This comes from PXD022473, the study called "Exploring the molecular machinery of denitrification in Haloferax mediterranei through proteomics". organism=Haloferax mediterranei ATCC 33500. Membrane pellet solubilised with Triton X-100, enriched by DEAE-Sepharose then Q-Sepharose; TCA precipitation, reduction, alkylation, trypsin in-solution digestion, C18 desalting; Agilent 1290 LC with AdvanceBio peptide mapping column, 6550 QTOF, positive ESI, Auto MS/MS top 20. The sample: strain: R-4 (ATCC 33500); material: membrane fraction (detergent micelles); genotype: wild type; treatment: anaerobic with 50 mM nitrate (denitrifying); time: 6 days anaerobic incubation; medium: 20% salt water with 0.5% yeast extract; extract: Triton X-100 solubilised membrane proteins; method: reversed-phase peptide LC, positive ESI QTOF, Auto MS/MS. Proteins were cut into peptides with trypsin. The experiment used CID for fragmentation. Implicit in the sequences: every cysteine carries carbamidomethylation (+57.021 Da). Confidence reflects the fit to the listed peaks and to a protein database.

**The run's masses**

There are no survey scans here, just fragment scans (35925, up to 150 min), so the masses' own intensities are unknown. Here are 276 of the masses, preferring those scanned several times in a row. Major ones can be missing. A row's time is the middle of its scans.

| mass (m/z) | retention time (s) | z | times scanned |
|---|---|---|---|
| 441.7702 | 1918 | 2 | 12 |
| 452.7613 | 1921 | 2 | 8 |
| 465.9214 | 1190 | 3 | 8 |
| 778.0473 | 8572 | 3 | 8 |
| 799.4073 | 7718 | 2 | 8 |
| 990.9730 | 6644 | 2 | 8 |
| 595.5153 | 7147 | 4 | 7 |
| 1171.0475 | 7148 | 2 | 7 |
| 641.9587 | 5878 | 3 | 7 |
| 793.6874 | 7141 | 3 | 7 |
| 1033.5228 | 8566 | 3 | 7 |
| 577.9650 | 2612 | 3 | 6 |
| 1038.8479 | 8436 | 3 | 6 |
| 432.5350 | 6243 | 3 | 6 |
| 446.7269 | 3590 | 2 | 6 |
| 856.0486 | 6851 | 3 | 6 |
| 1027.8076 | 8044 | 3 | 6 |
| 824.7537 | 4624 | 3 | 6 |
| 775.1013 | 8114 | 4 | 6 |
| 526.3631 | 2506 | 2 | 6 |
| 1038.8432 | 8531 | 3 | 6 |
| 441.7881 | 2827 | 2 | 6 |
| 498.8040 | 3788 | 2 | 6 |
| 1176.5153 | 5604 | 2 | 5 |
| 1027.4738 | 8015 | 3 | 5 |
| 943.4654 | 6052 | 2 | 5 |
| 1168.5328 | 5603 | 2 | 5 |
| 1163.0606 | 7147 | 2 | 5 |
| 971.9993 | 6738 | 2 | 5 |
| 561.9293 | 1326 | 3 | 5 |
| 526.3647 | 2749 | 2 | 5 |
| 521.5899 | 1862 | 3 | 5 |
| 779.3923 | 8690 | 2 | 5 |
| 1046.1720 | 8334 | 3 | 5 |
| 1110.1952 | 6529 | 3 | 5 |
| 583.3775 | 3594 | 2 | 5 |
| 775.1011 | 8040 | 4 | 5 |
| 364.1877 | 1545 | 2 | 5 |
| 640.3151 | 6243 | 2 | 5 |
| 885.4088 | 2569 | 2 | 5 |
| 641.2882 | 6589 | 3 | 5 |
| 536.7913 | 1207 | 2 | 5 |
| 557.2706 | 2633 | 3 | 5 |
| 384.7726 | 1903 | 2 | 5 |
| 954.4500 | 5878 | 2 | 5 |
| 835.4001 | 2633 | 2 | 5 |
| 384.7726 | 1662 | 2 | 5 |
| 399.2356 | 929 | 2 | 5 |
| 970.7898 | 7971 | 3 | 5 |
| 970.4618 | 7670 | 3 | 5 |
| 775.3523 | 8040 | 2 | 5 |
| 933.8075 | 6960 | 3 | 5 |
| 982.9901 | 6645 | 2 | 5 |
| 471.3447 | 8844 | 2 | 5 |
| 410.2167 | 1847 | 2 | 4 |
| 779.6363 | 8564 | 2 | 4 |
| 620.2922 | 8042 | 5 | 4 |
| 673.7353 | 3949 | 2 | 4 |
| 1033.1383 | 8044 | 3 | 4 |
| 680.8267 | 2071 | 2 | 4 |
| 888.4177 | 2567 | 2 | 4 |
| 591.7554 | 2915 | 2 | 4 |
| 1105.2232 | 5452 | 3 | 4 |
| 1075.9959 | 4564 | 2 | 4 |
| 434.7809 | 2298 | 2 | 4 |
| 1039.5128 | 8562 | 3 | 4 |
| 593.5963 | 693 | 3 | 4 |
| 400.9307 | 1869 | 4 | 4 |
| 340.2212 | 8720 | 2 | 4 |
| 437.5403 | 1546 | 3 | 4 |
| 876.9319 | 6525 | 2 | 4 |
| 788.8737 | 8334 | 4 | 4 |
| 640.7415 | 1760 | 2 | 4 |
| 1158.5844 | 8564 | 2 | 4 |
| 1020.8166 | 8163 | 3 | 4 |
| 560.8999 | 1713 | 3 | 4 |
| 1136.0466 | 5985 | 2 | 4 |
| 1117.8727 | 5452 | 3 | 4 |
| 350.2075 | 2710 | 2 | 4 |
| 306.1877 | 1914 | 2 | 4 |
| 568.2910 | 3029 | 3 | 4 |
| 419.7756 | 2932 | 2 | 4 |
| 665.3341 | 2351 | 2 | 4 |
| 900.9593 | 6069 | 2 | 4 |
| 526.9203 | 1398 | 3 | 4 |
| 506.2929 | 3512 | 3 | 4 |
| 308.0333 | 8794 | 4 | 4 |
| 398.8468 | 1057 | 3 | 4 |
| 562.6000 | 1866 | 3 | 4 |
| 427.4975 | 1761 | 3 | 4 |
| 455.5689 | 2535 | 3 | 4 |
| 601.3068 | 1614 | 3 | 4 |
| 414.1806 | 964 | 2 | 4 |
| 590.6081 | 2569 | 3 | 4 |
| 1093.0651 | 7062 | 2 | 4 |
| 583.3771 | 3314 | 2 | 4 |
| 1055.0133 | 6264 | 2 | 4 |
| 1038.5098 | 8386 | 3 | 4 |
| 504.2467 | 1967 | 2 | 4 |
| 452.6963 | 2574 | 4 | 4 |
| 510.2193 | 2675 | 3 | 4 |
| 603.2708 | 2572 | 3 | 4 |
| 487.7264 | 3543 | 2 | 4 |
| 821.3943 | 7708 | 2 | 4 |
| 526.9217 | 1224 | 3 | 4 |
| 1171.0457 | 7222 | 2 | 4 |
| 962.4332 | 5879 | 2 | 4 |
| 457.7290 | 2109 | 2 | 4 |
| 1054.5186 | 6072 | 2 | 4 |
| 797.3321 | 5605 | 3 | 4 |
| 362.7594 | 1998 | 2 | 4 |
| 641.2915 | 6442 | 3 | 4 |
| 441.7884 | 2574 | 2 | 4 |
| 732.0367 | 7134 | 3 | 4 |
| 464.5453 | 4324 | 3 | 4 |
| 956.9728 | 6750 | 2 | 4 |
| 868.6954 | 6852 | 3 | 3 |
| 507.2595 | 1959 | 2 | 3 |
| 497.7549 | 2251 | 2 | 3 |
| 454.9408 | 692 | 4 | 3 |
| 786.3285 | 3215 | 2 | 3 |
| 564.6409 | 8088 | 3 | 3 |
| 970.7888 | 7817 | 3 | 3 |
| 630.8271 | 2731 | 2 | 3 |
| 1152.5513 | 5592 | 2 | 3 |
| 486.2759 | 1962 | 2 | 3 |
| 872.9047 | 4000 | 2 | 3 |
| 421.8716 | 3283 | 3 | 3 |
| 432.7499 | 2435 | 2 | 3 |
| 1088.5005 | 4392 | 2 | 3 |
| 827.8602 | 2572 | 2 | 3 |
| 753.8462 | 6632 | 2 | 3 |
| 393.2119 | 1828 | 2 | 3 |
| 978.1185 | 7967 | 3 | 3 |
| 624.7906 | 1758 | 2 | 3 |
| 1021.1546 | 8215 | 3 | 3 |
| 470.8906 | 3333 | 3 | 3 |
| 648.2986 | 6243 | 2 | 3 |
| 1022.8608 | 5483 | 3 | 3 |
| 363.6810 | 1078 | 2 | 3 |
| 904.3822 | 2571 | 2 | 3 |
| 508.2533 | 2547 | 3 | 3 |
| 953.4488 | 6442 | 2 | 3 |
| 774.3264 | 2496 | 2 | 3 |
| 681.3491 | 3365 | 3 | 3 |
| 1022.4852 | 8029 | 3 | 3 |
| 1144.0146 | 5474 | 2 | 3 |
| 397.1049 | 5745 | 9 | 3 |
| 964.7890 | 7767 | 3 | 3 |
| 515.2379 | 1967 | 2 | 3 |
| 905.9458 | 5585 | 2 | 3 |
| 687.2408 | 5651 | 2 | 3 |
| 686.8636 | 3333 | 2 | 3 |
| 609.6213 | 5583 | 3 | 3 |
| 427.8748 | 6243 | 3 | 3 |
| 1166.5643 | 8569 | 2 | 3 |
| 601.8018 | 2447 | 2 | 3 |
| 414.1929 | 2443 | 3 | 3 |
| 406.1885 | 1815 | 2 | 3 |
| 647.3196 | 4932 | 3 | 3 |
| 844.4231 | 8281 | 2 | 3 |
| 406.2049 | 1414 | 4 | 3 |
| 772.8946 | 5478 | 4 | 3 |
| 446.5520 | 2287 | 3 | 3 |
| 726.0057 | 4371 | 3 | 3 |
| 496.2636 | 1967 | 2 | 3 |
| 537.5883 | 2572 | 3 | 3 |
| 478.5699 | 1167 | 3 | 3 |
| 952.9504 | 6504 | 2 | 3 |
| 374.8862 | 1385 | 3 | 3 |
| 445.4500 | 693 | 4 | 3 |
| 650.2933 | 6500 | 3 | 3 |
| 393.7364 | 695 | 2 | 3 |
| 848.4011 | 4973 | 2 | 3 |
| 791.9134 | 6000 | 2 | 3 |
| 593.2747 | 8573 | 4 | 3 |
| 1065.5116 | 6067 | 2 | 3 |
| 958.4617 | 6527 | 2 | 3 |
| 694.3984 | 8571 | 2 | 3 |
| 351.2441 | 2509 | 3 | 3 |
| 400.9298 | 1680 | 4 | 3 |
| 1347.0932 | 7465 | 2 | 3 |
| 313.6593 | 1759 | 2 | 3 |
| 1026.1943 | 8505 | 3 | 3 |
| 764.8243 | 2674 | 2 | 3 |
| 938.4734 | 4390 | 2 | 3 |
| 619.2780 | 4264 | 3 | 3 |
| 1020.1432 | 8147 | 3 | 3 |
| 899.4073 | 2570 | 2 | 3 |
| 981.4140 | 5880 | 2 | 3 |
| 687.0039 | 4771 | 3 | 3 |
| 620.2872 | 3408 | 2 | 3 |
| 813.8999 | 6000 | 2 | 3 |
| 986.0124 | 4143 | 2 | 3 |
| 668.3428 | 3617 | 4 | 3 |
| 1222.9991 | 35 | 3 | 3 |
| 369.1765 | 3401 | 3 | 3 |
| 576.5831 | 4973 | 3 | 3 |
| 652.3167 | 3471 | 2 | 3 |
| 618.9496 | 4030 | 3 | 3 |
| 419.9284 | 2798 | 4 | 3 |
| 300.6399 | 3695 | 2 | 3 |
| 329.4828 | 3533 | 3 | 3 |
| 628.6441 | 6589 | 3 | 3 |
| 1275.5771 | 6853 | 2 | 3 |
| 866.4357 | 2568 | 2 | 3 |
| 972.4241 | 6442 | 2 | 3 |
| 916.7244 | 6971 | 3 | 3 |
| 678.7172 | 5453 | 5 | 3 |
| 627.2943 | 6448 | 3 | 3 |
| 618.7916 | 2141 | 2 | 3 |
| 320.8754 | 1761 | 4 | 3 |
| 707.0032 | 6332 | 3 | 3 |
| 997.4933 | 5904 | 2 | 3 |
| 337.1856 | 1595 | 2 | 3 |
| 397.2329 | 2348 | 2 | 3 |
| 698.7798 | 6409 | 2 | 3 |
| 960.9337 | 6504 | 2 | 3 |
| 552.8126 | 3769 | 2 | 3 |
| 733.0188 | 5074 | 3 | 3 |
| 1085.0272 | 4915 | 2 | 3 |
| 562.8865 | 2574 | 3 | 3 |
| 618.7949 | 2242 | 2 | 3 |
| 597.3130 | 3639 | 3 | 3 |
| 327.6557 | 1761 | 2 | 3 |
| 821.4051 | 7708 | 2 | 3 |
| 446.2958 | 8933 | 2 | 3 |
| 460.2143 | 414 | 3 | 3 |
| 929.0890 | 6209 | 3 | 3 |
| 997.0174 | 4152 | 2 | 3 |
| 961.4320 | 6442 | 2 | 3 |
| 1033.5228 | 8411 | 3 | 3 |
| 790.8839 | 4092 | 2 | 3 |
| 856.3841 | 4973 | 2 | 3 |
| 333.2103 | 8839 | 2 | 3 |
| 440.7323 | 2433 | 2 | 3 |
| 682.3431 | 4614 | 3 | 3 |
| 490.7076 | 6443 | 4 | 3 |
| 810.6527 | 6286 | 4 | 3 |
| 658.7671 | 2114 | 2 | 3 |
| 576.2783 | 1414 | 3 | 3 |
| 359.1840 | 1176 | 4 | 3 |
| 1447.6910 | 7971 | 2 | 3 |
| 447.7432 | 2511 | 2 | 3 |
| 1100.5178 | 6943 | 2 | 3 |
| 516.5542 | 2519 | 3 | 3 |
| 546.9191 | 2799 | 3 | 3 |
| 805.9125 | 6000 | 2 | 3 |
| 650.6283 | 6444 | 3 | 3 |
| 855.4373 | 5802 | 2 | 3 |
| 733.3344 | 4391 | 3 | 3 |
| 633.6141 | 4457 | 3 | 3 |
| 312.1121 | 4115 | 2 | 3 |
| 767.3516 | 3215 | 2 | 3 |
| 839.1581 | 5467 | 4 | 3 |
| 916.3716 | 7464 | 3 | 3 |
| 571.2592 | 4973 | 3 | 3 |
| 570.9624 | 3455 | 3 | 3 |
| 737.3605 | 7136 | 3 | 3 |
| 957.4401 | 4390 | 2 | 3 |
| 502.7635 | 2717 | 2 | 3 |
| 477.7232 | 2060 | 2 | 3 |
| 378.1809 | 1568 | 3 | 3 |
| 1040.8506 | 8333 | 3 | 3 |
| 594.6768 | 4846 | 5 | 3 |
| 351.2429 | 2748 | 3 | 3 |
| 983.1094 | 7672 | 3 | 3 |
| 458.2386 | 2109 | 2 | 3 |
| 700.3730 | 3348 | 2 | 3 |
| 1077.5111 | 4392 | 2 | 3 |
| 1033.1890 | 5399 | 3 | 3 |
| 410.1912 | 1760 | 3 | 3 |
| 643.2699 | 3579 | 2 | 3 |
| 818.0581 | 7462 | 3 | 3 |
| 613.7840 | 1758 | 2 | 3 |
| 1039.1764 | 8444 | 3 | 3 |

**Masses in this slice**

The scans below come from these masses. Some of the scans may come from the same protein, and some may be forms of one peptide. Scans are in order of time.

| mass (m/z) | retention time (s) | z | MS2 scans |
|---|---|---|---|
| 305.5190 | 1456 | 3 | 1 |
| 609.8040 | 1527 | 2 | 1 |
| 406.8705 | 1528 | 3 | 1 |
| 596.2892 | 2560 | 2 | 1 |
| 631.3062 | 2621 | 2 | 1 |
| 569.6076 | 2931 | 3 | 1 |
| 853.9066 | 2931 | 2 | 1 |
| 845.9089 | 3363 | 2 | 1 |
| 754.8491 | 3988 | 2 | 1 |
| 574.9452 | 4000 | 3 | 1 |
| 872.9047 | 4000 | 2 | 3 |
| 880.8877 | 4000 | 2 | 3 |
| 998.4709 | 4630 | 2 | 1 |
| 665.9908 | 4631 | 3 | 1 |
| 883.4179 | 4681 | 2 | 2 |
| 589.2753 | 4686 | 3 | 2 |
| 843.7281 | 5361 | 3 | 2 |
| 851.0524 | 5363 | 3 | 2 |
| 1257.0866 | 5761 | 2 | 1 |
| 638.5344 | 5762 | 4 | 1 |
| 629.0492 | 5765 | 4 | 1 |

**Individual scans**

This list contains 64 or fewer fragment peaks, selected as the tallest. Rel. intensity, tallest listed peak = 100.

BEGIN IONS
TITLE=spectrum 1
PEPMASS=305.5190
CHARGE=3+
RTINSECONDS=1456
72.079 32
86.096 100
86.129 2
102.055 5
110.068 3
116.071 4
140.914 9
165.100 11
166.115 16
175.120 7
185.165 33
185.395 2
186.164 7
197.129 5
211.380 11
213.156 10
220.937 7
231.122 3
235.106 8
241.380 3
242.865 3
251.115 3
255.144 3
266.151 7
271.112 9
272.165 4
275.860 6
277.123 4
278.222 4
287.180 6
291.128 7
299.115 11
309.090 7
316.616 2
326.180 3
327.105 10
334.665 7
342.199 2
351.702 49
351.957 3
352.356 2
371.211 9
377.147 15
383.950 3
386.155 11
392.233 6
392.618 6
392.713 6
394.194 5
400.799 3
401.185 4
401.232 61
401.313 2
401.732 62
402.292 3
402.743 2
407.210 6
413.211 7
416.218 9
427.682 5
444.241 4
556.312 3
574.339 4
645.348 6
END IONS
Leading candidate: LVELERR
Estimated probability: 90%
From: Poly(3-hydroxyalkanoate) polymerase subunit PhaE (phaE, I3R9Z3)
Fragment assignments:
* 72.079 = Imm-V
* 86.096 = Imm-L/I
* 102.055 = Imm-E
* 166.115 = y2^2+
* 175.120 = y1
* 185.165 = a2
* 213.156 = b2
* 287.180 = y4^2+
* 342.199 = b3
* 351.702 = y5^2+
* 392.233 = y6-H2O^2+
* 392.713 = y6-NH3^2+
* 401.232 = y6^2+
* 401.732 = y6^2+ 13C
* 556.312 = y4-NH3

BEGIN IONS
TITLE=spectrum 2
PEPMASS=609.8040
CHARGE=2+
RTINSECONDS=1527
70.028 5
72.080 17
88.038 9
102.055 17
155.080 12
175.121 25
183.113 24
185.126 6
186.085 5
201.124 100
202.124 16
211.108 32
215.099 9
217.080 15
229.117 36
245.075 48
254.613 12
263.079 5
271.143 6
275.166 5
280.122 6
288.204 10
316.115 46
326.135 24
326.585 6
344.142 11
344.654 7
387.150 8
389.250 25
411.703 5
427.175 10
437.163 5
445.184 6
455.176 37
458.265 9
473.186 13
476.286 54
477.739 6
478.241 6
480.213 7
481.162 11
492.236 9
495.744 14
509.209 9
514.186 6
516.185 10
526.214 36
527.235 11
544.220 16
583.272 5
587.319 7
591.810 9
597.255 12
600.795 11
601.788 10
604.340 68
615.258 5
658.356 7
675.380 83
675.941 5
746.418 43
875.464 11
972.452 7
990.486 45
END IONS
Leading candidate: EVDEAAQSTLR
Estimated probability: 99%
From: Poly(3-hydroxyalkanoate) polymerase subunit PhaE (phaE, I3R9Z3)
Fragment assignments:
* 72.080 = Imm-V
* 88.038 = Imm-D
* 102.055 = a1
* 175.121 = y1
* 201.124 = a2
* 211.108 = b2-H2O
* 217.080 = internal DE-CO
* 229.117 = b2
* 245.075 = internal DE
* 288.204 = y2
* 316.115 = internal DEA
* 326.135 = b3-H2O
* 344.142 = b3
* 387.150 = internal DEAA
* 389.250 = y3
* 455.176 = b4-H2O
* 458.265 = y4-H2O
* 473.186 = b4
* 476.286 = y4
* 495.744 = y9^2+
* 526.214 = b5-H2O
* 544.220 = b5
* 587.319 = y5-NH3
* 597.255 = b6-H2O
* 600.795 = p-H2O^2+
* 604.340 = y5
* 615.258 = b6
* 658.356 = y6-NH3
* 675.380 = y6
* 746.418 = y7
* 875.464 = y8
* 990.486 = y9

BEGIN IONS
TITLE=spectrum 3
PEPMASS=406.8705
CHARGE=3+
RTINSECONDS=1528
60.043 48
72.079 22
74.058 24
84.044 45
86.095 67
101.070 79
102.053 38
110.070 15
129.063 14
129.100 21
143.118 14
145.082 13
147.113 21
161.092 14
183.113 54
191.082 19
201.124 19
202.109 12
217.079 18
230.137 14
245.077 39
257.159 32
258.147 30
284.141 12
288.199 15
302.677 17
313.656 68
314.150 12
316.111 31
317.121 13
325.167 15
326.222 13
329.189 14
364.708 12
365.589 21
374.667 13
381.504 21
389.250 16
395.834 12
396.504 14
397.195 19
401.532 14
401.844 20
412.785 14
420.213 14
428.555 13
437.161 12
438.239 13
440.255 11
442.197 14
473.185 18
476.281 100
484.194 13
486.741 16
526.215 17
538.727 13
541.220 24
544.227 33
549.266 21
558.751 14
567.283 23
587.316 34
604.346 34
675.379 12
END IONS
The same neutral mass as scan 2, at another charge and at about the same time. Recurring here: scan 2's b4, b5, y2, y3, y4, y5 and y6.
Leading candidate: EVDEAAQSTLR
Estimated probability: 99%
From: Poly(3-hydroxyalkanoate) polymerase subunit PhaE (phaE, I3R9Z3)
Fragment assignments:
* 60.043 = Imm-S
* 72.079 = Imm-V
* 84.044 = Imm-E-H2O
* 86.095 = Imm-L/I
* 101.070 = Imm-Q
* 102.053 = a1
* 201.124 = a2
* 288.199 = y2
* 302.677 = y5^2+
* 329.189 = y6-H2O^2+
* 364.708 = y7-H2O^2+
* 389.250 = y3
* 438.239 = y8^2+
* 473.185 = b4
* 476.281 = y4
* 486.741 = y9-H2O^2+
* 526.215 = b5-H2O
* 544.227 = b5
* 587.316 = y5-NH3
* 604.346 = y5
* 675.379 = y6

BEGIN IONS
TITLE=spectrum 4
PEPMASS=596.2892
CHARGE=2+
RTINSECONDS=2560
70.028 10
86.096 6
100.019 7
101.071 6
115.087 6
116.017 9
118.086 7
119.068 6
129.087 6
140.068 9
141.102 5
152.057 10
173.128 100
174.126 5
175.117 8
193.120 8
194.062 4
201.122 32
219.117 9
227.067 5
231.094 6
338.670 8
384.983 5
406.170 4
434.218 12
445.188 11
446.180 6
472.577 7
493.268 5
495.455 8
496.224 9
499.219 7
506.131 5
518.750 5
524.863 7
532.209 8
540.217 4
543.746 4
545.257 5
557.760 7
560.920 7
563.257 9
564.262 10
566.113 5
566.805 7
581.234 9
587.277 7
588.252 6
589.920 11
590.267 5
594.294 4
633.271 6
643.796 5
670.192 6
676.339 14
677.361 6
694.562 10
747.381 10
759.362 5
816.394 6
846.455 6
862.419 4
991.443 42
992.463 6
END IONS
Leading candidate: TVEDALEMQR
Estimated probability: 99%
From: Poly(3-hydroxyalkanoate) polymerase subunit PhaE (phaE, I3R9Z3)
Fragment assignments:
* 86.096 = Imm-L/I
* 101.071 = Imm-Q
* 173.128 = a2
* 175.117 = y1
* 201.122 = b2
* 338.670 = y5^2+
* 434.218 = y3
* 445.188 = b4
* 496.224 = y8^2+
* 563.257 = y4
* 587.277 = p-H2O^2+
* 676.339 = y5
* 747.381 = y6
* 991.443 = y8

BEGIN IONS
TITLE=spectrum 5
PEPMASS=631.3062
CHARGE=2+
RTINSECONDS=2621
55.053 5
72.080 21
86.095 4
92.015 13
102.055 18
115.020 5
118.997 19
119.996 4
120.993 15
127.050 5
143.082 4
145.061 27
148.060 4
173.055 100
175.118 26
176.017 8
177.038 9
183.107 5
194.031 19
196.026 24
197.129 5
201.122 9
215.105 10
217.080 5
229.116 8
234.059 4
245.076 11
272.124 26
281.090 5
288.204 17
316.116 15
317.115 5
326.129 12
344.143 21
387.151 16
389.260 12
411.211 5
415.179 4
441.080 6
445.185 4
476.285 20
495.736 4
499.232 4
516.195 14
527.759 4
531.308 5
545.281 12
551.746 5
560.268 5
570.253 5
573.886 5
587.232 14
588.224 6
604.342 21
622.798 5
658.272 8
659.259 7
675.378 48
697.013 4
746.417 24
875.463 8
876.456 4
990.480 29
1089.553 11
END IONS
Relative to scan 2, this peptide measures about 43.00 Da heavier. Recurring here: scan 2's y1, y2, y4, y5, y6, y7, y8 and y9. Moved by the same mass: scan 2's b2 to 272.124, b3 to 387.151, b4 to 516.195, b5 to 587.232, b6 to 658.272.
Leading candidate: [Carbamyl]-EVDEAAQSTLR
Estimated probability: 90%
From: Poly(3-hydroxyalkanoate) polymerase subunit PhaE (phaE, I3R9Z3)
Fragment assignments:
* 72.080 = Imm-V
* 86.095 = Imm-L/I
* 102.055 = Imm-E
* 143.082 = internal AA
* 145.061 = a1
* 173.055 = b1
* 175.118 = y1
* 215.105 = internal VD
* 217.080 = internal DE-CO
* 245.076 = internal DE
* 272.124 = b2
* 288.204 = y2
* 316.116 = internal DEA
* 344.143 = internal VDE
* 387.151 = b3
* 476.285 = y4
* 516.195 = b4
* 545.281 = y10^2+
* 587.232 = b5
* 604.342 = y5
* 622.798 = p-NH3^2+
* 658.272 = b6
* 675.378 = y6
* 746.417 = y7
* 875.463 = y8
* 990.480 = y9
* 1089.553 = y10

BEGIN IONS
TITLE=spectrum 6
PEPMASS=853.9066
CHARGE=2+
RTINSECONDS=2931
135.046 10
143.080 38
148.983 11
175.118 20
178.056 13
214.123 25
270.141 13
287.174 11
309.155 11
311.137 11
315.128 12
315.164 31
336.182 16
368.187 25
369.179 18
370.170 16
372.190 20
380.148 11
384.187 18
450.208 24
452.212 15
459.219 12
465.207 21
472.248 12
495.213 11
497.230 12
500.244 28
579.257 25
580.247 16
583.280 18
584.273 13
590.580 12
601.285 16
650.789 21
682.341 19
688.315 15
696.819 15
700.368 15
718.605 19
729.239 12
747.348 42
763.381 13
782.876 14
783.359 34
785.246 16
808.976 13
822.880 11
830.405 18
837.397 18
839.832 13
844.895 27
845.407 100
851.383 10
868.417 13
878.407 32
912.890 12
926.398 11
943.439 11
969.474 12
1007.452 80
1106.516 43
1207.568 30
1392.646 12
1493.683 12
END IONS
Leading candidate: AAATGQTVEDALEM[Oxidation]QR
Estimated probability: 99%
From: Poly(3-hydroxyalkanoate) polymerase subunit PhaE (phaE, I3R9Z3)
Fragment assignments:
* 143.080 = b2
* 175.118 = y1
* 287.174 = a4
* 315.164 = b4
* 372.190 = b5
* 450.208 = y3
* 495.213 = y8-H2O^2+
* 500.244 = b6
* 579.257 = y4
* 583.280 = b7-H2O
* 584.273 = b7-NH3
* 601.285 = b7
* 682.341 = b8-H2O
* 688.315 = y12-NH3^2+
* 696.819 = y12^2+
* 700.368 = b8
* 747.348 = y13^2+
* 763.381 = y6
* 782.876 = y14^2+
* 844.895 = p-H2O^2+
* 845.407 = p-NH3^2+
* 878.407 = y7
* 1007.452 = y8
* 1106.516 = y9
* 1207.568 = y10
* 1392.646 = y12
* 1493.683 = y13

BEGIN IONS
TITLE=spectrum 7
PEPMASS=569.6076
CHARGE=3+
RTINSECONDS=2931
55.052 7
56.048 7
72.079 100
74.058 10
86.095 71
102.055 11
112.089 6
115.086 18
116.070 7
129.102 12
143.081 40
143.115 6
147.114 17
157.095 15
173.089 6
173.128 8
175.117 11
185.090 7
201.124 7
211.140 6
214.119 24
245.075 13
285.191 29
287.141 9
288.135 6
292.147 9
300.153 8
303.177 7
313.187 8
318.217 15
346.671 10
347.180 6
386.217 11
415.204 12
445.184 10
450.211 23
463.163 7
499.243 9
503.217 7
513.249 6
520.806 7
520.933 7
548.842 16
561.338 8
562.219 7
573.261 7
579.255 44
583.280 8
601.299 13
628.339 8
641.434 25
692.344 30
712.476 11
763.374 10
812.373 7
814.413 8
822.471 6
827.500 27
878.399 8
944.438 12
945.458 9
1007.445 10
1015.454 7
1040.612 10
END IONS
Same neutral mass as scan 6, in a different charge state and at about the same time. The peaks in common include that scan's b2, b7, y1, y3, y4, y6, y7 and y8.
Leading candidate: AAATGQTVEDALEM[Oxidation]QR
Estimated probability: 99%
From: Poly(3-hydroxyalkanoate) polymerase subunit PhaE (phaE, I3R9Z3)
Fragment assignments:
* 72.079 = Imm-V
* 86.095 = Imm-L/I
* 102.055 = Imm-E
* 115.086 = a2
* 143.081 = b2
* 173.128 = internal TV-CO
* 175.117 = y1
* 201.124 = internal TV
* 214.119 = b3
* 245.075 = internal ED
* 300.153 = internal DAL
* 303.177 = y2
* 346.671 = y5^2+
* 386.217 = y3-CH4SO
* 450.211 = y3
* 562.219 = y4-NH3
* 579.255 = y4
* 583.280 = b7-H2O
* 601.299 = b7
* 628.339 = y5-CH4SO
* 692.344 = y5
* 763.374 = y6
* 812.373 = b9-NH3
* 878.399 = y7
* 944.438 = b10
* 1007.445 = y8
* 1015.454 = b11

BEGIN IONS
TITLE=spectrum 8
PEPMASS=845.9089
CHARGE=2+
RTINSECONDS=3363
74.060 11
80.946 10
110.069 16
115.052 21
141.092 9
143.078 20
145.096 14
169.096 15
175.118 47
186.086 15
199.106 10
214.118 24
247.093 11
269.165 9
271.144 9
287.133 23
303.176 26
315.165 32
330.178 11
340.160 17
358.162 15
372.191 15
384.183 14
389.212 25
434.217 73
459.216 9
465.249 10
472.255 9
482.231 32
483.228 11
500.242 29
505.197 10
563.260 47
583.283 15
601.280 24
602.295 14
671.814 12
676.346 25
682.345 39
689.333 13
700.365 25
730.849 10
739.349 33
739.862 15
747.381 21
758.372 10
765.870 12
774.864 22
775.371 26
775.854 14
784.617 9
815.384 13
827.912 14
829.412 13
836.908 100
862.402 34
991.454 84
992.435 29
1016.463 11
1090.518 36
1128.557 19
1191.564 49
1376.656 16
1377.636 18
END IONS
Against scan 6, the neutral mass is about 16.00 Da lighter. The peaks in common include scan 6's b4, b5, b6, b8 and y1. Moved by the same mass: that scan's y3 to 434.217, y4 to 563.260, y6 to 747.381, y7 to 862.402, y8 to 991.454.
Leading candidate: AAATGQTVEDALEMQR
Estimated probability: 99%
From: Poly(3-hydroxyalkanoate) polymerase subunit PhaE (phaE, I3R9Z3)
Fragment assignments:
* 74.060 = Imm-T
* 175.118 = y1
* 186.086 = internal GQ
* 214.118 = b3
* 287.133 = internal TGQ
* 303.176 = y2
* 315.165 = b4
* 372.191 = b5
* 434.217 = y3
* 482.231 = b6-H2O
* 483.228 = b6-NH3
* 500.242 = b6
* 563.260 = y4
* 583.283 = b7-H2O
* 676.346 = y5
* 682.345 = b8-H2O
* 700.365 = b8
* 730.849 = y13-NH3^2+
* 739.349 = y13^2+
* 747.381 = y6
* 765.870 = y14-H2O^2+
* 774.864 = y14^2+
* 775.371 = y14^2+ 13C
* 829.412 = b9
* 836.908 = p-H2O^2+
* 862.402 = y7
* 991.454 = y8
* 1090.518 = y9
* 1128.557 = b12
* 1191.564 = y10
* 1376.656 = y12

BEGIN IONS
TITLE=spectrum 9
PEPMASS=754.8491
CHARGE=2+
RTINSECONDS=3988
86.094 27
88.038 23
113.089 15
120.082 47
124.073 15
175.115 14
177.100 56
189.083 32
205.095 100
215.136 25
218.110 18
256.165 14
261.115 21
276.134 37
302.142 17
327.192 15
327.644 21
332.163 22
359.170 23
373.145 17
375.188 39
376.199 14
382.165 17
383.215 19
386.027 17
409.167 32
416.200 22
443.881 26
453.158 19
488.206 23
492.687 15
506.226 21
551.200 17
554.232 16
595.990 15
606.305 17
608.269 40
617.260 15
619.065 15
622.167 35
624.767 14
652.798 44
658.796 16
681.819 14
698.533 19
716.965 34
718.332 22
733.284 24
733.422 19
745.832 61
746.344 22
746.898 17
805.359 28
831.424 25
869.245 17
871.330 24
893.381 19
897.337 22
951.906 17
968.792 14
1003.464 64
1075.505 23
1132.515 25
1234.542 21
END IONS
Leading candidate: GFATEGDIDEVAER
Estimated probability: 80%
From: Poly(3-hydroxyalkanoate) polymerase subunit PhaE (phaE, I3R9Z3), if the peptide is right
Fragment assignments:
* 86.094 = Imm-L/I
* 88.038 = Imm-D
* 120.082 = Imm-F
* 177.100 = a2
* 205.095 = b2
* 276.134 = b3
* 359.170 = b4-H2O
* 488.206 = b5-H2O
* 506.226 = b5
* 608.269 = y11-H2O^2+
* 652.798 = y12^2+
* 718.332 = y6
* 745.832 = p-H2O^2+
* 746.344 = p-NH3^2+
* 831.424 = y7
* 1003.464 = y9
* 1132.515 = y10

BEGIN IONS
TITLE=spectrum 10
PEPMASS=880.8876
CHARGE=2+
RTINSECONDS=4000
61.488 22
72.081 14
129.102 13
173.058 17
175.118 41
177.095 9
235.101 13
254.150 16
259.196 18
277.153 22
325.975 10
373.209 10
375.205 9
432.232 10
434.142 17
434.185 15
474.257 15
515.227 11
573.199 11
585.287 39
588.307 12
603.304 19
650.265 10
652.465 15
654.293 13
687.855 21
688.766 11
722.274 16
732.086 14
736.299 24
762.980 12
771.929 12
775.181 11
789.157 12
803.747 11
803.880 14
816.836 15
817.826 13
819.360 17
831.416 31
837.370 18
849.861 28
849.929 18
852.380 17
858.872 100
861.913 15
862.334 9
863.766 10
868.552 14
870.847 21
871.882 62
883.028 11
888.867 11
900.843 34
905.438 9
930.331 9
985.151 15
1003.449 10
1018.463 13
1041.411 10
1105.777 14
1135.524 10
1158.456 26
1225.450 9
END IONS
Leading candidate: TLGFATEGDIDEVAER + a calcium ion in place of two protons (+37.947 Da) (site open)
Estimated probability: 30%
From: Poly(3-hydroxyalkanoate) polymerase subunit PhaE (phaE, I3R9Z3), if the peptide is right
Fragment assignments:
* 72.081 = Imm-V
* 175.118 = y1
* 254.150 = b3-H2O
* 375.205 = y3
* 474.257 = y4
* 585.287 = y5-H2O
* 603.304 = y5
* 736.299 = y13-H2O^2+
* 831.416 = y7
* 871.882 = p-H2O^2+
* 930.331 = b9
* 1003.449 = y9
* 1158.456 = b11

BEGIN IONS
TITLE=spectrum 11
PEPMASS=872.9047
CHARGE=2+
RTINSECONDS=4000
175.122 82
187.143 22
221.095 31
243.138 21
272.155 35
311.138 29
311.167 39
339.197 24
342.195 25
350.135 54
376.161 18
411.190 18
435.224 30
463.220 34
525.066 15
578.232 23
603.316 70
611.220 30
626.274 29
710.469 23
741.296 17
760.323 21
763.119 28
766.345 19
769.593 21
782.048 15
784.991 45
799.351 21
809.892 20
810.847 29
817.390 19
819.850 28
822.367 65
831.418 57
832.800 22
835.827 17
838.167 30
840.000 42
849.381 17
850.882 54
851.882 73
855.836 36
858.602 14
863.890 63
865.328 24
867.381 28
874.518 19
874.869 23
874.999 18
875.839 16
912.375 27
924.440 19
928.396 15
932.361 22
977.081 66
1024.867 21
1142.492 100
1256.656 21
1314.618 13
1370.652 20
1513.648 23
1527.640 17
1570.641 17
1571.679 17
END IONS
Leading candidate: unassigned

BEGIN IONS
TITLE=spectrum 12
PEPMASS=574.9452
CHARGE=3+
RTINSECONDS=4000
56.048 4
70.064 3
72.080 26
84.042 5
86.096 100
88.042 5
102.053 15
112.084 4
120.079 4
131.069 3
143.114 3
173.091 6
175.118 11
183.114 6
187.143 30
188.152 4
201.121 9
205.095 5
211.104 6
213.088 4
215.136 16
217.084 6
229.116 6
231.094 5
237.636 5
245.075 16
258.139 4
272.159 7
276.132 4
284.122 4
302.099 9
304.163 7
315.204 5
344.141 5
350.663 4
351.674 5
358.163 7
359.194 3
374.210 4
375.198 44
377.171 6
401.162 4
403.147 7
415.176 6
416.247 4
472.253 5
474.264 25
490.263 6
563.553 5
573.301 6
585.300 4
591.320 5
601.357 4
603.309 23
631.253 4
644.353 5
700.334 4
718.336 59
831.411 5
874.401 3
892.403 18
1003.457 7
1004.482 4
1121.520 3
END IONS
Leading candidate: TLGFATEGDIDEVAER
Estimated probability: 99%
From: Poly(3-hydroxyalkanoate) polymerase subunit PhaE (phaE, I3R9Z3)
Fragment assignments:
* 72.080 = Imm-V
* 86.096 = Imm-L/I
* 102.053 = Imm-E
* 120.079 = Imm-F
* 173.091 = internal AT
* 175.118 = y1
* 187.143 = a2
* 201.121 = internal DI-CO
* 205.095 = internal GF
* 215.136 = b2
* 229.116 = internal DI
* 231.094 = internal TE
* 237.636 = y4^2+
* 245.075 = internal DE
* 272.159 = b3
* 276.132 = internal GFA
* 302.099 = internal EGD
* 304.163 = y2
* 344.141 = internal DID
* 350.663 = y6-H2O^2+
* 375.198 = y3
* 401.162 = internal GDID
* 403.147 = internal TEGD
* 472.253 = b5-H2O
* 474.264 = y4
* 490.263 = b5
* 573.301 = b6-H2O
* 585.300 = y5-H2O
* 591.320 = b6
* 603.309 = y5
* 700.334 = y6-H2O
* 718.336 = y6
* 831.411 = y7
* 874.401 = b9-H2O
* 892.403 = b9
* 1003.457 = y9

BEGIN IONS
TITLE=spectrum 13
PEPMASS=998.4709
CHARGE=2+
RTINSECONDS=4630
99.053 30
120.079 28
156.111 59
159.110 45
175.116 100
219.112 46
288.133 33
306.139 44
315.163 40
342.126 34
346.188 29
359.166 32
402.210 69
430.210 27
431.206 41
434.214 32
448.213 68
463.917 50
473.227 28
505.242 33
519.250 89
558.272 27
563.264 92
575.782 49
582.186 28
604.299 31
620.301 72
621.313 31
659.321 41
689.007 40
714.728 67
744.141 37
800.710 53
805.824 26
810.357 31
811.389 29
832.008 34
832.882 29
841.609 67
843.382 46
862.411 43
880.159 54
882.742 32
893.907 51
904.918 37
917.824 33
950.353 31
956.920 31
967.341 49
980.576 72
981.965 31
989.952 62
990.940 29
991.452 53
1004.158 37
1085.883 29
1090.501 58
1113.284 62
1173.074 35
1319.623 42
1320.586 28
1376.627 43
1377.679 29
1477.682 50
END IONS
Relative to scan 8, this peptide measures about 305.12 Da heavier. The peaks in common include scan 8's y1, y3, y4, y7, y8, y9 and y12. Moved by the same mass: scan 8's b3 to 519.250 (b6 here), b4 to 620.301 (b7 here).
Leading candidate: SAFAAATGQTVEDALEMQR
Estimated probability: 90%
From: Poly(3-hydroxyalkanoate) polymerase subunit PhaE (phaE, I3R9Z3)
Fragment assignments:
* 120.079 = Imm-F
* 175.116 = y1
* 288.133 = b3-H2O
* 306.139 = b3
* 315.163 = internal AAAT
* 359.166 = b4-H2O
* 430.210 = b5-H2O
* 434.214 = y3
* 448.213 = b5
* 519.250 = b6
* 563.264 = y4
* 620.301 = b7
* 659.321 = b8-H2O
* 862.411 = y7
* 989.952 = p-NH3^2+
* 991.452 = y8
* 1090.501 = y9
* 1319.623 = y11
* 1320.586 = b14
* 1376.627 = y12
* 1477.682 = y13

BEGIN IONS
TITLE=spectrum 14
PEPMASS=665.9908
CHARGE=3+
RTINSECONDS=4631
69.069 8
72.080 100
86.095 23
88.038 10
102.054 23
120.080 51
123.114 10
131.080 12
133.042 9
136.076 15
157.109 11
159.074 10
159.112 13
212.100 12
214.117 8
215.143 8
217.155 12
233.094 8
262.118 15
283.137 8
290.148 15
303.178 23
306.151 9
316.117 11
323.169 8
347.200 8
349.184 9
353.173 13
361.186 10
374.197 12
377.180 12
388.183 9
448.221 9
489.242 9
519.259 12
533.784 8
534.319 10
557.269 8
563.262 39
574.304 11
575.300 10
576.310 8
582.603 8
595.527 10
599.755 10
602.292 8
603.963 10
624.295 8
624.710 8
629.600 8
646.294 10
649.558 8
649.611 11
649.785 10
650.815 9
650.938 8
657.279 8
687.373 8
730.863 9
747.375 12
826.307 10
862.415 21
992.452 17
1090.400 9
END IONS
The same neutral mass as scan 13, at another charge and at about the same time. Shared peaks include that scan's b5, b6, y4 and y7.
Leading candidate: SAFAAATGQTVEDALEMQR
Estimated probability: 90%
From: Poly(3-hydroxyalkanoate) polymerase subunit PhaE (phaE, I3R9Z3)
Fragment assignments:
* 72.080 = Imm-V
* 86.095 = Imm-L/I
* 102.054 = Imm-E
* 120.080 = Imm-F
* 131.080 = a2
* 157.109 = y1-H2O
* 159.074 = b2
* 290.148 = internal AFA
* 303.178 = y2
* 316.117 = internal EDA
* 361.186 = internal AFAA
* 374.197 = y6^2+
* 377.180 = b4
* 388.183 = internal TGQT
* 448.221 = b5
* 519.259 = b6
* 563.262 = y4
* 602.292 = b7-H2O
* 747.375 = y6
* 862.415 = y7

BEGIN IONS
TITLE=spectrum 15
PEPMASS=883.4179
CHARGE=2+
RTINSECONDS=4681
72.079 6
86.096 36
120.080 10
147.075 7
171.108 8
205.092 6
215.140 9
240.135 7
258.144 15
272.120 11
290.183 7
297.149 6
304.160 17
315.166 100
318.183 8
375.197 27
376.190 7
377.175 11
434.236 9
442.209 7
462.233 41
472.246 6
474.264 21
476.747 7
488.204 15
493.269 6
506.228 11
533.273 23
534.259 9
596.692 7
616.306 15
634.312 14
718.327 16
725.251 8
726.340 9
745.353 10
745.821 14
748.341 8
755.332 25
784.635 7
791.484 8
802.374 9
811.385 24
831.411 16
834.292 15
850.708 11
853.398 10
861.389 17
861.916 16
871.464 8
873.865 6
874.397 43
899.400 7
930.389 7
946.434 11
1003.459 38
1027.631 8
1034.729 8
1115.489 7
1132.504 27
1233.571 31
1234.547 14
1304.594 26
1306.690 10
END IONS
Against scan 12, the neutral mass is about 43.01 Da heavier. Recurring here: that scan's y2, y3, y4, y6, y7 and y9. Shifted by that mass: that scan's b2 to 258.144, b3 to 315.166, b5 to 533.273, b6 to 634.312.
Leading candidate: [Carbamyl]-TLGFATEGDIDEVAER
Estimated probability: 90%
From: Poly(3-hydroxyalkanoate) polymerase subunit PhaE (phaE, I3R9Z3)
Fragment assignments:
* 72.079 = Imm-V
* 86.096 = Imm-L/I
* 120.080 = Imm-F
* 240.135 = b2-H2O
* 258.144 = b2
* 297.149 = b3-H2O
* 304.160 = y2
* 315.166 = b3
* 375.197 = y3
* 434.236 = a4
* 462.233 = b4
* 474.264 = y4
* 533.273 = b5
* 616.306 = b6-H2O
* 634.312 = b6
* 718.327 = y6
* 726.340 = y13^2+
* 745.353 = b7-H2O
* 802.374 = b8-H2O
* 811.385 = y15^2+
* 831.411 = y7
* 874.397 = p-H2O^2+
* 946.434 = y8
* 1003.459 = y9
* 1115.489 = y10-NH3
* 1132.504 = y10
* 1233.571 = y11
* 1304.594 = y12

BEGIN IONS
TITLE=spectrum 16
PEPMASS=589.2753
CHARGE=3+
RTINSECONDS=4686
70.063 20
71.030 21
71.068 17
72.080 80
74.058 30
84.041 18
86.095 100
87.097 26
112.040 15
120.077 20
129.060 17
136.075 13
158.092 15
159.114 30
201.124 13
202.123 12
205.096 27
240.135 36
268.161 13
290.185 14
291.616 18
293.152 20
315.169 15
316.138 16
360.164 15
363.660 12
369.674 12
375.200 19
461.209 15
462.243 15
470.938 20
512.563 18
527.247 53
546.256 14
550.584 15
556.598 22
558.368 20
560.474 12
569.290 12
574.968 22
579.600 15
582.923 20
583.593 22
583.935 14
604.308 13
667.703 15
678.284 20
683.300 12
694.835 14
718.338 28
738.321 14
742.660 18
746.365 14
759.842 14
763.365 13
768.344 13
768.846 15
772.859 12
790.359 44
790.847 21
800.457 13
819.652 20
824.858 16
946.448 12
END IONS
Leading candidate: [Carbamyl]-TLGFATEGDIDEVAER
Estimated probability: 40%
From: Poly(3-hydroxyalkanoate) polymerase subunit PhaE (phaE, I3R9Z3), if the peptide is right
Fragment assignments:
* 72.080 = Imm-V
* 86.095 = Imm-L/I
* 158.092 = y1-NH3
* 240.135 = b2-H2O
* 293.152 = y5-H2O^2+
* 315.169 = b3
* 375.200 = y3
* 718.338 = y6
* 763.365 = b7
* 946.448 = y8

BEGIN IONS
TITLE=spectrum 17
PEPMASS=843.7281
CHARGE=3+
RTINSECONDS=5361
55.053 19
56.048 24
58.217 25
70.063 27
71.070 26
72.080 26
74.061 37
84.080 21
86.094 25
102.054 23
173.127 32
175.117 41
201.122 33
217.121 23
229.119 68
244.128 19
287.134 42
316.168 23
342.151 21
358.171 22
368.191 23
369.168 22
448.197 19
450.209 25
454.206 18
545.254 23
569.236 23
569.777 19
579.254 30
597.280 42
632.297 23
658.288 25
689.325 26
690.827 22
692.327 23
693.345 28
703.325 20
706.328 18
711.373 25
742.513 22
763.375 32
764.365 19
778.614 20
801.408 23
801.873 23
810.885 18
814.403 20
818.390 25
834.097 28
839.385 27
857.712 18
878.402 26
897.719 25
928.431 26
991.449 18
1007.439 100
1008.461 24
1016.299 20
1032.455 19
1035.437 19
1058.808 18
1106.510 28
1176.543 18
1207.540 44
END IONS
Relative to scan 7, the neutral mass is about 822.36 Da heavier. The peaks in common include scan 7's y1, y3, y4, y5, y6, y7 and y8.
Leading candidate: EVMGTSAFAAATGQTVEDALEM[Oxidation]QR
Estimated probability: 90%
From: Poly(3-hydroxyalkanoate) polymerase subunit PhaE (phaE, I3R9Z3)
Fragment assignments:
* 72.080 = Imm-V
* 74.061 = Imm-T
* 86.094 = Imm-L/I
* 102.054 = a1
* 175.117 = y1
* 201.122 = a2
* 229.119 = b2
* 244.128 = internal AAT
* 287.134 = internal TGQ
* 342.151 = b3-H2O
* 358.171 = internal ATGQ
* 450.209 = y3
* 545.254 = y9-NH3^2+
* 579.254 = y4
* 658.288 = b7-H2O
* 692.327 = y5
* 763.375 = y6
* 814.403 = y7-CH4SO
* 818.390 = y15^2+
* 878.402 = y7
* 1007.439 = y8
* 1106.510 = y9
* 1176.543 = b13-H2O
* 1207.540 = y10

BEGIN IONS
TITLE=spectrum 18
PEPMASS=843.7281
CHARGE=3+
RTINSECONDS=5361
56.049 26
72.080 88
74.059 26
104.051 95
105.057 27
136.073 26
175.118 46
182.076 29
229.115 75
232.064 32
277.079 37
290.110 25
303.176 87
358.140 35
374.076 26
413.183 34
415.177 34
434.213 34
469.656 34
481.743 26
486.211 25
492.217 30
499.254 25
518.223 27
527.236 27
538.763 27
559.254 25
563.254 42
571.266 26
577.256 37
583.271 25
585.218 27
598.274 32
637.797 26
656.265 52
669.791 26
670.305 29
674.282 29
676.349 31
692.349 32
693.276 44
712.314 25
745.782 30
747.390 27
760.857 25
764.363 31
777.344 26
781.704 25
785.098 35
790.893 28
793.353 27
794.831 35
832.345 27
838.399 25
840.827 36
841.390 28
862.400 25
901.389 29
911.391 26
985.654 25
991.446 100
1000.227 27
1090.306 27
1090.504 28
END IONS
Compared with scan 14, the neutral mass is about 533.21 Da heavier. The peaks in common include that scan's y2, y4, y6 and y7.
Leading candidate: EVM[Oxidation]GTSAFAAATGQTVEDALEMQR
Estimated probability: 90%
From: Poly(3-hydroxyalkanoate) polymerase subunit PhaE (phaE, I3R9Z3)
Fragment assignments:
* 72.080 = Imm-V
* 74.059 = Imm-T
* 104.051 = Imm-M
* 175.118 = y1
* 229.115 = b2
* 303.176 = y2
* 358.140 = b3-H2O
* 415.177 = internal VEDA
* 434.213 = y3
* 563.254 = y4
* 674.282 = b7-H2O
* 676.349 = y5
* 747.390 = y6
* 862.400 = y7
* 991.446 = y8
* 1090.504 = y9

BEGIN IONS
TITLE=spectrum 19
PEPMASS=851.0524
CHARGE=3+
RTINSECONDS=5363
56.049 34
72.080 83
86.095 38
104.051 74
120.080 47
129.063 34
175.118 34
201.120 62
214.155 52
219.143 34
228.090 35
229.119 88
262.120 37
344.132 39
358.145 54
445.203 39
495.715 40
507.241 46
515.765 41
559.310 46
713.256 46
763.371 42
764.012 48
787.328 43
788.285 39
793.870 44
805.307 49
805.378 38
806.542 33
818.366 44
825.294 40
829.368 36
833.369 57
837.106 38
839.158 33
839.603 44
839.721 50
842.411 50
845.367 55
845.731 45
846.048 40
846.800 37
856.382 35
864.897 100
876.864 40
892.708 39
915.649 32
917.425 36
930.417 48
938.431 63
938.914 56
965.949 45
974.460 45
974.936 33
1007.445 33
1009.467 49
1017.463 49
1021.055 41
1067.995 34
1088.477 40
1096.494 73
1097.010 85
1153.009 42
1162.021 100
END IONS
Leading candidate: EVMGTSAFAAATGQTVEDALEM[Oxidation]QR, carrying a sodium ion in place of a proton (+21.982 Da) at an undetermined site
Estimated probability: 25%
From: Poly(3-hydroxyalkanoate) polymerase subunit PhaE (phaE, I3R9Z3), if the peptide is right
Fragment assignments:
* 72.080 = Imm-V
* 86.095 = Imm-L/I
* 104.051 = Imm-M
* 120.080 = Imm-F
* 175.118 = y1
* 201.120 = a2
* 229.119 = b2
* 763.371 = y6
* 793.870 = y14^2+
* 829.368 = y15^2+
* 845.367 = p-NH3^3+
* 856.382 = y16-NH3^2+
* 864.897 = y16^2+
* 938.431 = y17^2+
* 1017.463 = y19^2+
* 1067.995 = y20^2+
* 1096.494 = y21^2+
* 1153.009 = y22-H2O^2+
* 1162.021 = y22^2+

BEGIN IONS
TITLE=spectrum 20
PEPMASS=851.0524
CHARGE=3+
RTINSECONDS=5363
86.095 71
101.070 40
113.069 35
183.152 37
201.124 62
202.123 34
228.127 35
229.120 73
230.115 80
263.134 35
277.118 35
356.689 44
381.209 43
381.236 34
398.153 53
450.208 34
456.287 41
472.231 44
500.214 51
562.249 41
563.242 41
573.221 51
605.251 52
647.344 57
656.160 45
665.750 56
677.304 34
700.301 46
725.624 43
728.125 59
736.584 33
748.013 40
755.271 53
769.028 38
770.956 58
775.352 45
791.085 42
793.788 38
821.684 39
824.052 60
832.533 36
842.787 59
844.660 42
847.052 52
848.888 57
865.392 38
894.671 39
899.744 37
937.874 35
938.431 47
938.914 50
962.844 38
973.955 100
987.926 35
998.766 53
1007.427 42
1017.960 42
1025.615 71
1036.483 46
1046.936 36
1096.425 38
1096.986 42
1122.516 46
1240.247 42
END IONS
Leading candidate: unknown

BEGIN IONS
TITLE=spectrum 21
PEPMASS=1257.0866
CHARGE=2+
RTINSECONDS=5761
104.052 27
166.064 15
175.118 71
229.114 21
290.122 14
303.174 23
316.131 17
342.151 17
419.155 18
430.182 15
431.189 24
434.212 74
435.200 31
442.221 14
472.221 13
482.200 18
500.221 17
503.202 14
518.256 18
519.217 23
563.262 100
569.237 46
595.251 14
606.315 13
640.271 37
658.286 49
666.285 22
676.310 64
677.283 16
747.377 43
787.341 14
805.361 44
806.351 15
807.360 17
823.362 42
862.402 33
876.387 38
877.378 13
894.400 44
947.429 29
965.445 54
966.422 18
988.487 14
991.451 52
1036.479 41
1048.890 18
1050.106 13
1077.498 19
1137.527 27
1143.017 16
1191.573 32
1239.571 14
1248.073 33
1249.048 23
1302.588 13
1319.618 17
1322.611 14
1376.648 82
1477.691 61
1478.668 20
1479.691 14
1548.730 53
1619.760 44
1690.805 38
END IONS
Relative to scan 17, this peptide measures about 16.00 Da lighter. Recurring here: scan 17's b2 and y1. Moved by the same mass: scan 17's y3 to 434.212, y4 to 563.262, y6 to 747.377, y7 to 862.402, y8 to 991.451.
Leading candidate: EVMGTSAFAAATGQTVEDALEMQR
Estimated probability: 99%
From: Poly(3-hydroxyalkanoate) polymerase subunit PhaE (phaE, I3R9Z3)
Fragment assignments:
* 104.052 = Imm-M
* 175.118 = y1
* 229.114 = b2
* 303.174 = y2
* 342.151 = b3-H2O
* 434.212 = y3
* 500.221 = b5-H2O
* 563.262 = y4
* 658.286 = b7-H2O
* 676.310 = b7
* 747.377 = y6
* 805.361 = b8-H2O
* 823.362 = b8
* 862.402 = y7
* 876.387 = b9-H2O
* 894.400 = b9
* 947.429 = b10-H2O
* 965.445 = b10
* 991.451 = y8
* 1036.479 = b11
* 1077.498 = y21^2+
* 1137.527 = b12
* 1143.017 = y22^2+
* 1191.573 = y10
* 1248.073 = p-H2O^2+
* 1302.588 = y11-NH3
* 1319.618 = y11
* 1322.611 = b14
* 1376.648 = y12
* 1477.691 = y13
* 1548.730 = y14
* 1619.760 = y15
* 1690.805 = y16

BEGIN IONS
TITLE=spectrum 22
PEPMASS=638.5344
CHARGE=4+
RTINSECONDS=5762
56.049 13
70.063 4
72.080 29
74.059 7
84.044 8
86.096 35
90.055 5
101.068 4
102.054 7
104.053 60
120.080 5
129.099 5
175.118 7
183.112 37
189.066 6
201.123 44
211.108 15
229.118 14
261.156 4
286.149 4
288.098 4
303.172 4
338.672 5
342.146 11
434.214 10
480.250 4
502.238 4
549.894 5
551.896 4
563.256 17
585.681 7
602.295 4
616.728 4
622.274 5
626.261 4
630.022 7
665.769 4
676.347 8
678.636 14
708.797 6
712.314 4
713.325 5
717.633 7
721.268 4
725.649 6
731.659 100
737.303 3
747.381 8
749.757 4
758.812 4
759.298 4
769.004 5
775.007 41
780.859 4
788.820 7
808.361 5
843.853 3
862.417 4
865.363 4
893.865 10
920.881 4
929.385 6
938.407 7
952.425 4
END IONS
Leading candidate: EVMGTSAFAAATGQTVEDALEMQR, carrying a calcium ion in place of two protons (+37.947 Da) at an undetermined site
Estimated probability: 40%
From: Poly(3-hydroxyalkanoate) polymerase subunit PhaE (phaE, I3R9Z3), if the peptide is right
Fragment assignments:
* 72.080 = Imm-V
* 74.059 = Imm-T
* 84.044 = Imm-E-H2O
* 86.096 = Imm-L/I
* 102.054 = a1
* 104.053 = Imm-M
* 120.080 = Imm-F
* 175.118 = y1
* 189.066 = internal MG
* 201.123 = a2
* 211.108 = b2-H2O
* 229.118 = b2
* 286.149 = y2-NH3
* 303.172 = y2
* 338.672 = y5^2+
* 342.146 = b3-H2O
* 434.214 = y3
* 563.256 = y4
* 676.347 = y5
* 747.381 = y6
* 862.417 = y7
* 929.385 = y17-H2O^2+
* 938.407 = y17^2+

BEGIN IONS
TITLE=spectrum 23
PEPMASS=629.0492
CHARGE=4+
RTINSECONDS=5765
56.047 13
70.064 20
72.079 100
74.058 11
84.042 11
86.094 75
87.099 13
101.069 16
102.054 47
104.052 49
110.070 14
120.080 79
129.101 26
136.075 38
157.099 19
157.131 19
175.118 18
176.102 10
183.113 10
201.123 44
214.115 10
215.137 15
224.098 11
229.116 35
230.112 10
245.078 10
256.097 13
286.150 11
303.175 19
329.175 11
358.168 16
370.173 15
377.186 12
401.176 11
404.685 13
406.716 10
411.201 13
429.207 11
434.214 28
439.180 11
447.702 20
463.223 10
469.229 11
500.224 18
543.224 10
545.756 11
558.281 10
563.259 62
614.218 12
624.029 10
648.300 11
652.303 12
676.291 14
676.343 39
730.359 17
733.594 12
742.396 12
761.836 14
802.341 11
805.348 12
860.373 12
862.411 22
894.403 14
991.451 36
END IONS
Same neutral mass as scan 21, in a different charge state and at about the same time. Recurring here: that scan's b2, b9, y1, y2, y3, y4, y7 and y8.
Leading candidate: EVMGTSAFAAATGQTVEDALEMQR
Estimated probability: 90%
From: Poly(3-hydroxyalkanoate) polymerase subunit PhaE (phaE, I3R9Z3)
Fragment assignments:
* 72.079 = Imm-V
* 74.058 = Imm-T
* 86.094 = Imm-L/I
* 87.099 = Imm-L/I 13C
* 102.054 = a1
* 104.052 = Imm-M
* 120.080 = Imm-F
* 175.118 = y1
* 201.123 = a2
* 229.116 = b2
* 230.112 = internal QT
* 286.150 = y2-NH3
* 303.175 = y2
* 358.168 = internal ATGQ
* 434.214 = y3
* 500.224 = b5-H2O
* 545.756 = y9^2+
* 563.259 = y4
* 648.300 = a7
* 676.291 = b7
* 676.343 = y5
* 730.359 = y6-NH3
* 805.348 = b8-H2O
* 862.411 = y7
* 894.403 = b9
* 991.451 = y8

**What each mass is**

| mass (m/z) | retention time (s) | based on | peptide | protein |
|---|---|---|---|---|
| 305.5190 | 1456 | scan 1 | LVELERR | phaE |
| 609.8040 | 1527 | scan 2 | EVDEAAQSTLR | phaE |
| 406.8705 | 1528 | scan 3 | EVDEAAQSTLR | phaE |
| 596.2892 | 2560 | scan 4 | TVEDALEMQR | phaE |
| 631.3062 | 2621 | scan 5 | [Carbamyl]-EVDEAAQSTLR | phaE |
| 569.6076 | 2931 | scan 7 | AAATGQTVEDALEM[Oxidation]QR | phaE |
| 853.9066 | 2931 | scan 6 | AAATGQTVEDALEM[Oxidation]QR | phaE |
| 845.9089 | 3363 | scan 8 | AAATGQTVEDALEMQR | phaE |
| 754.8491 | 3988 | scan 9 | GFATEGDIDEVAER (uncertain) | phaE, if the peptide is right |
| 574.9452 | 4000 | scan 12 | TLGFATEGDIDEVAER | phaE |
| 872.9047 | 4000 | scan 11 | not assigned | - |
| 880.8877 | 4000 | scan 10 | TLGFATEGDIDEVAER with a calcium ion in place of two protons (+37.947 Da); the site is not settled (only a guess) | phaE, if the peptide is right |
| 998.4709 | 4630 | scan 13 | SAFAAATGQTVEDALEMQR | phaE |
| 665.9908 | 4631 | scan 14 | SAFAAATGQTVEDALEMQR | phaE |
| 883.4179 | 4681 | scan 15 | [Carbamyl]-TLGFATEGDIDEVAER | phaE |
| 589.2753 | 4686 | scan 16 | [Carbamyl]-TLGFATEGDIDEVAER (only a guess) | phaE, if the peptide is right |
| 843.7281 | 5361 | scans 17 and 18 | EVM[Oxidation]GTSAFAAATGQTVEDALEMQR | phaE |
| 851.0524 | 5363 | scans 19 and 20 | EVMGTSAFAAATGQTVEDALEM[Oxidation]QR with a sodium ion in place of a proton (+21.982 Da); the site is not settled (only a guess) | phaE, if the peptide is right |
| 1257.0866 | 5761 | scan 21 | EVMGTSAFAAATGQTVEDALEMQR | phaE |
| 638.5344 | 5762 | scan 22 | EVMGTSAFAAATGQTVEDALEMQR with a calcium ion in place of two protons (+37.947 Da) (unlocalised) (only a guess) | phaE, if the peptide is right |
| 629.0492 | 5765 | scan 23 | EVMGTSAFAAATGQTVEDALEMQR | phaE |

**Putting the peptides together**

- Scans 1, 2, 3, 4, 5, 6, 7, 8, 12, 13, 14, 15, 17, 18, 21 and 23: 7 peptides of Poly(3-hydroxyalkanoate) polymerase subunit PhaE (phaE, I3R9Z3). These scans cover residues 106-163 of its 182 residues. Scans 9, 10, 16, 19 and 22 may belong here too.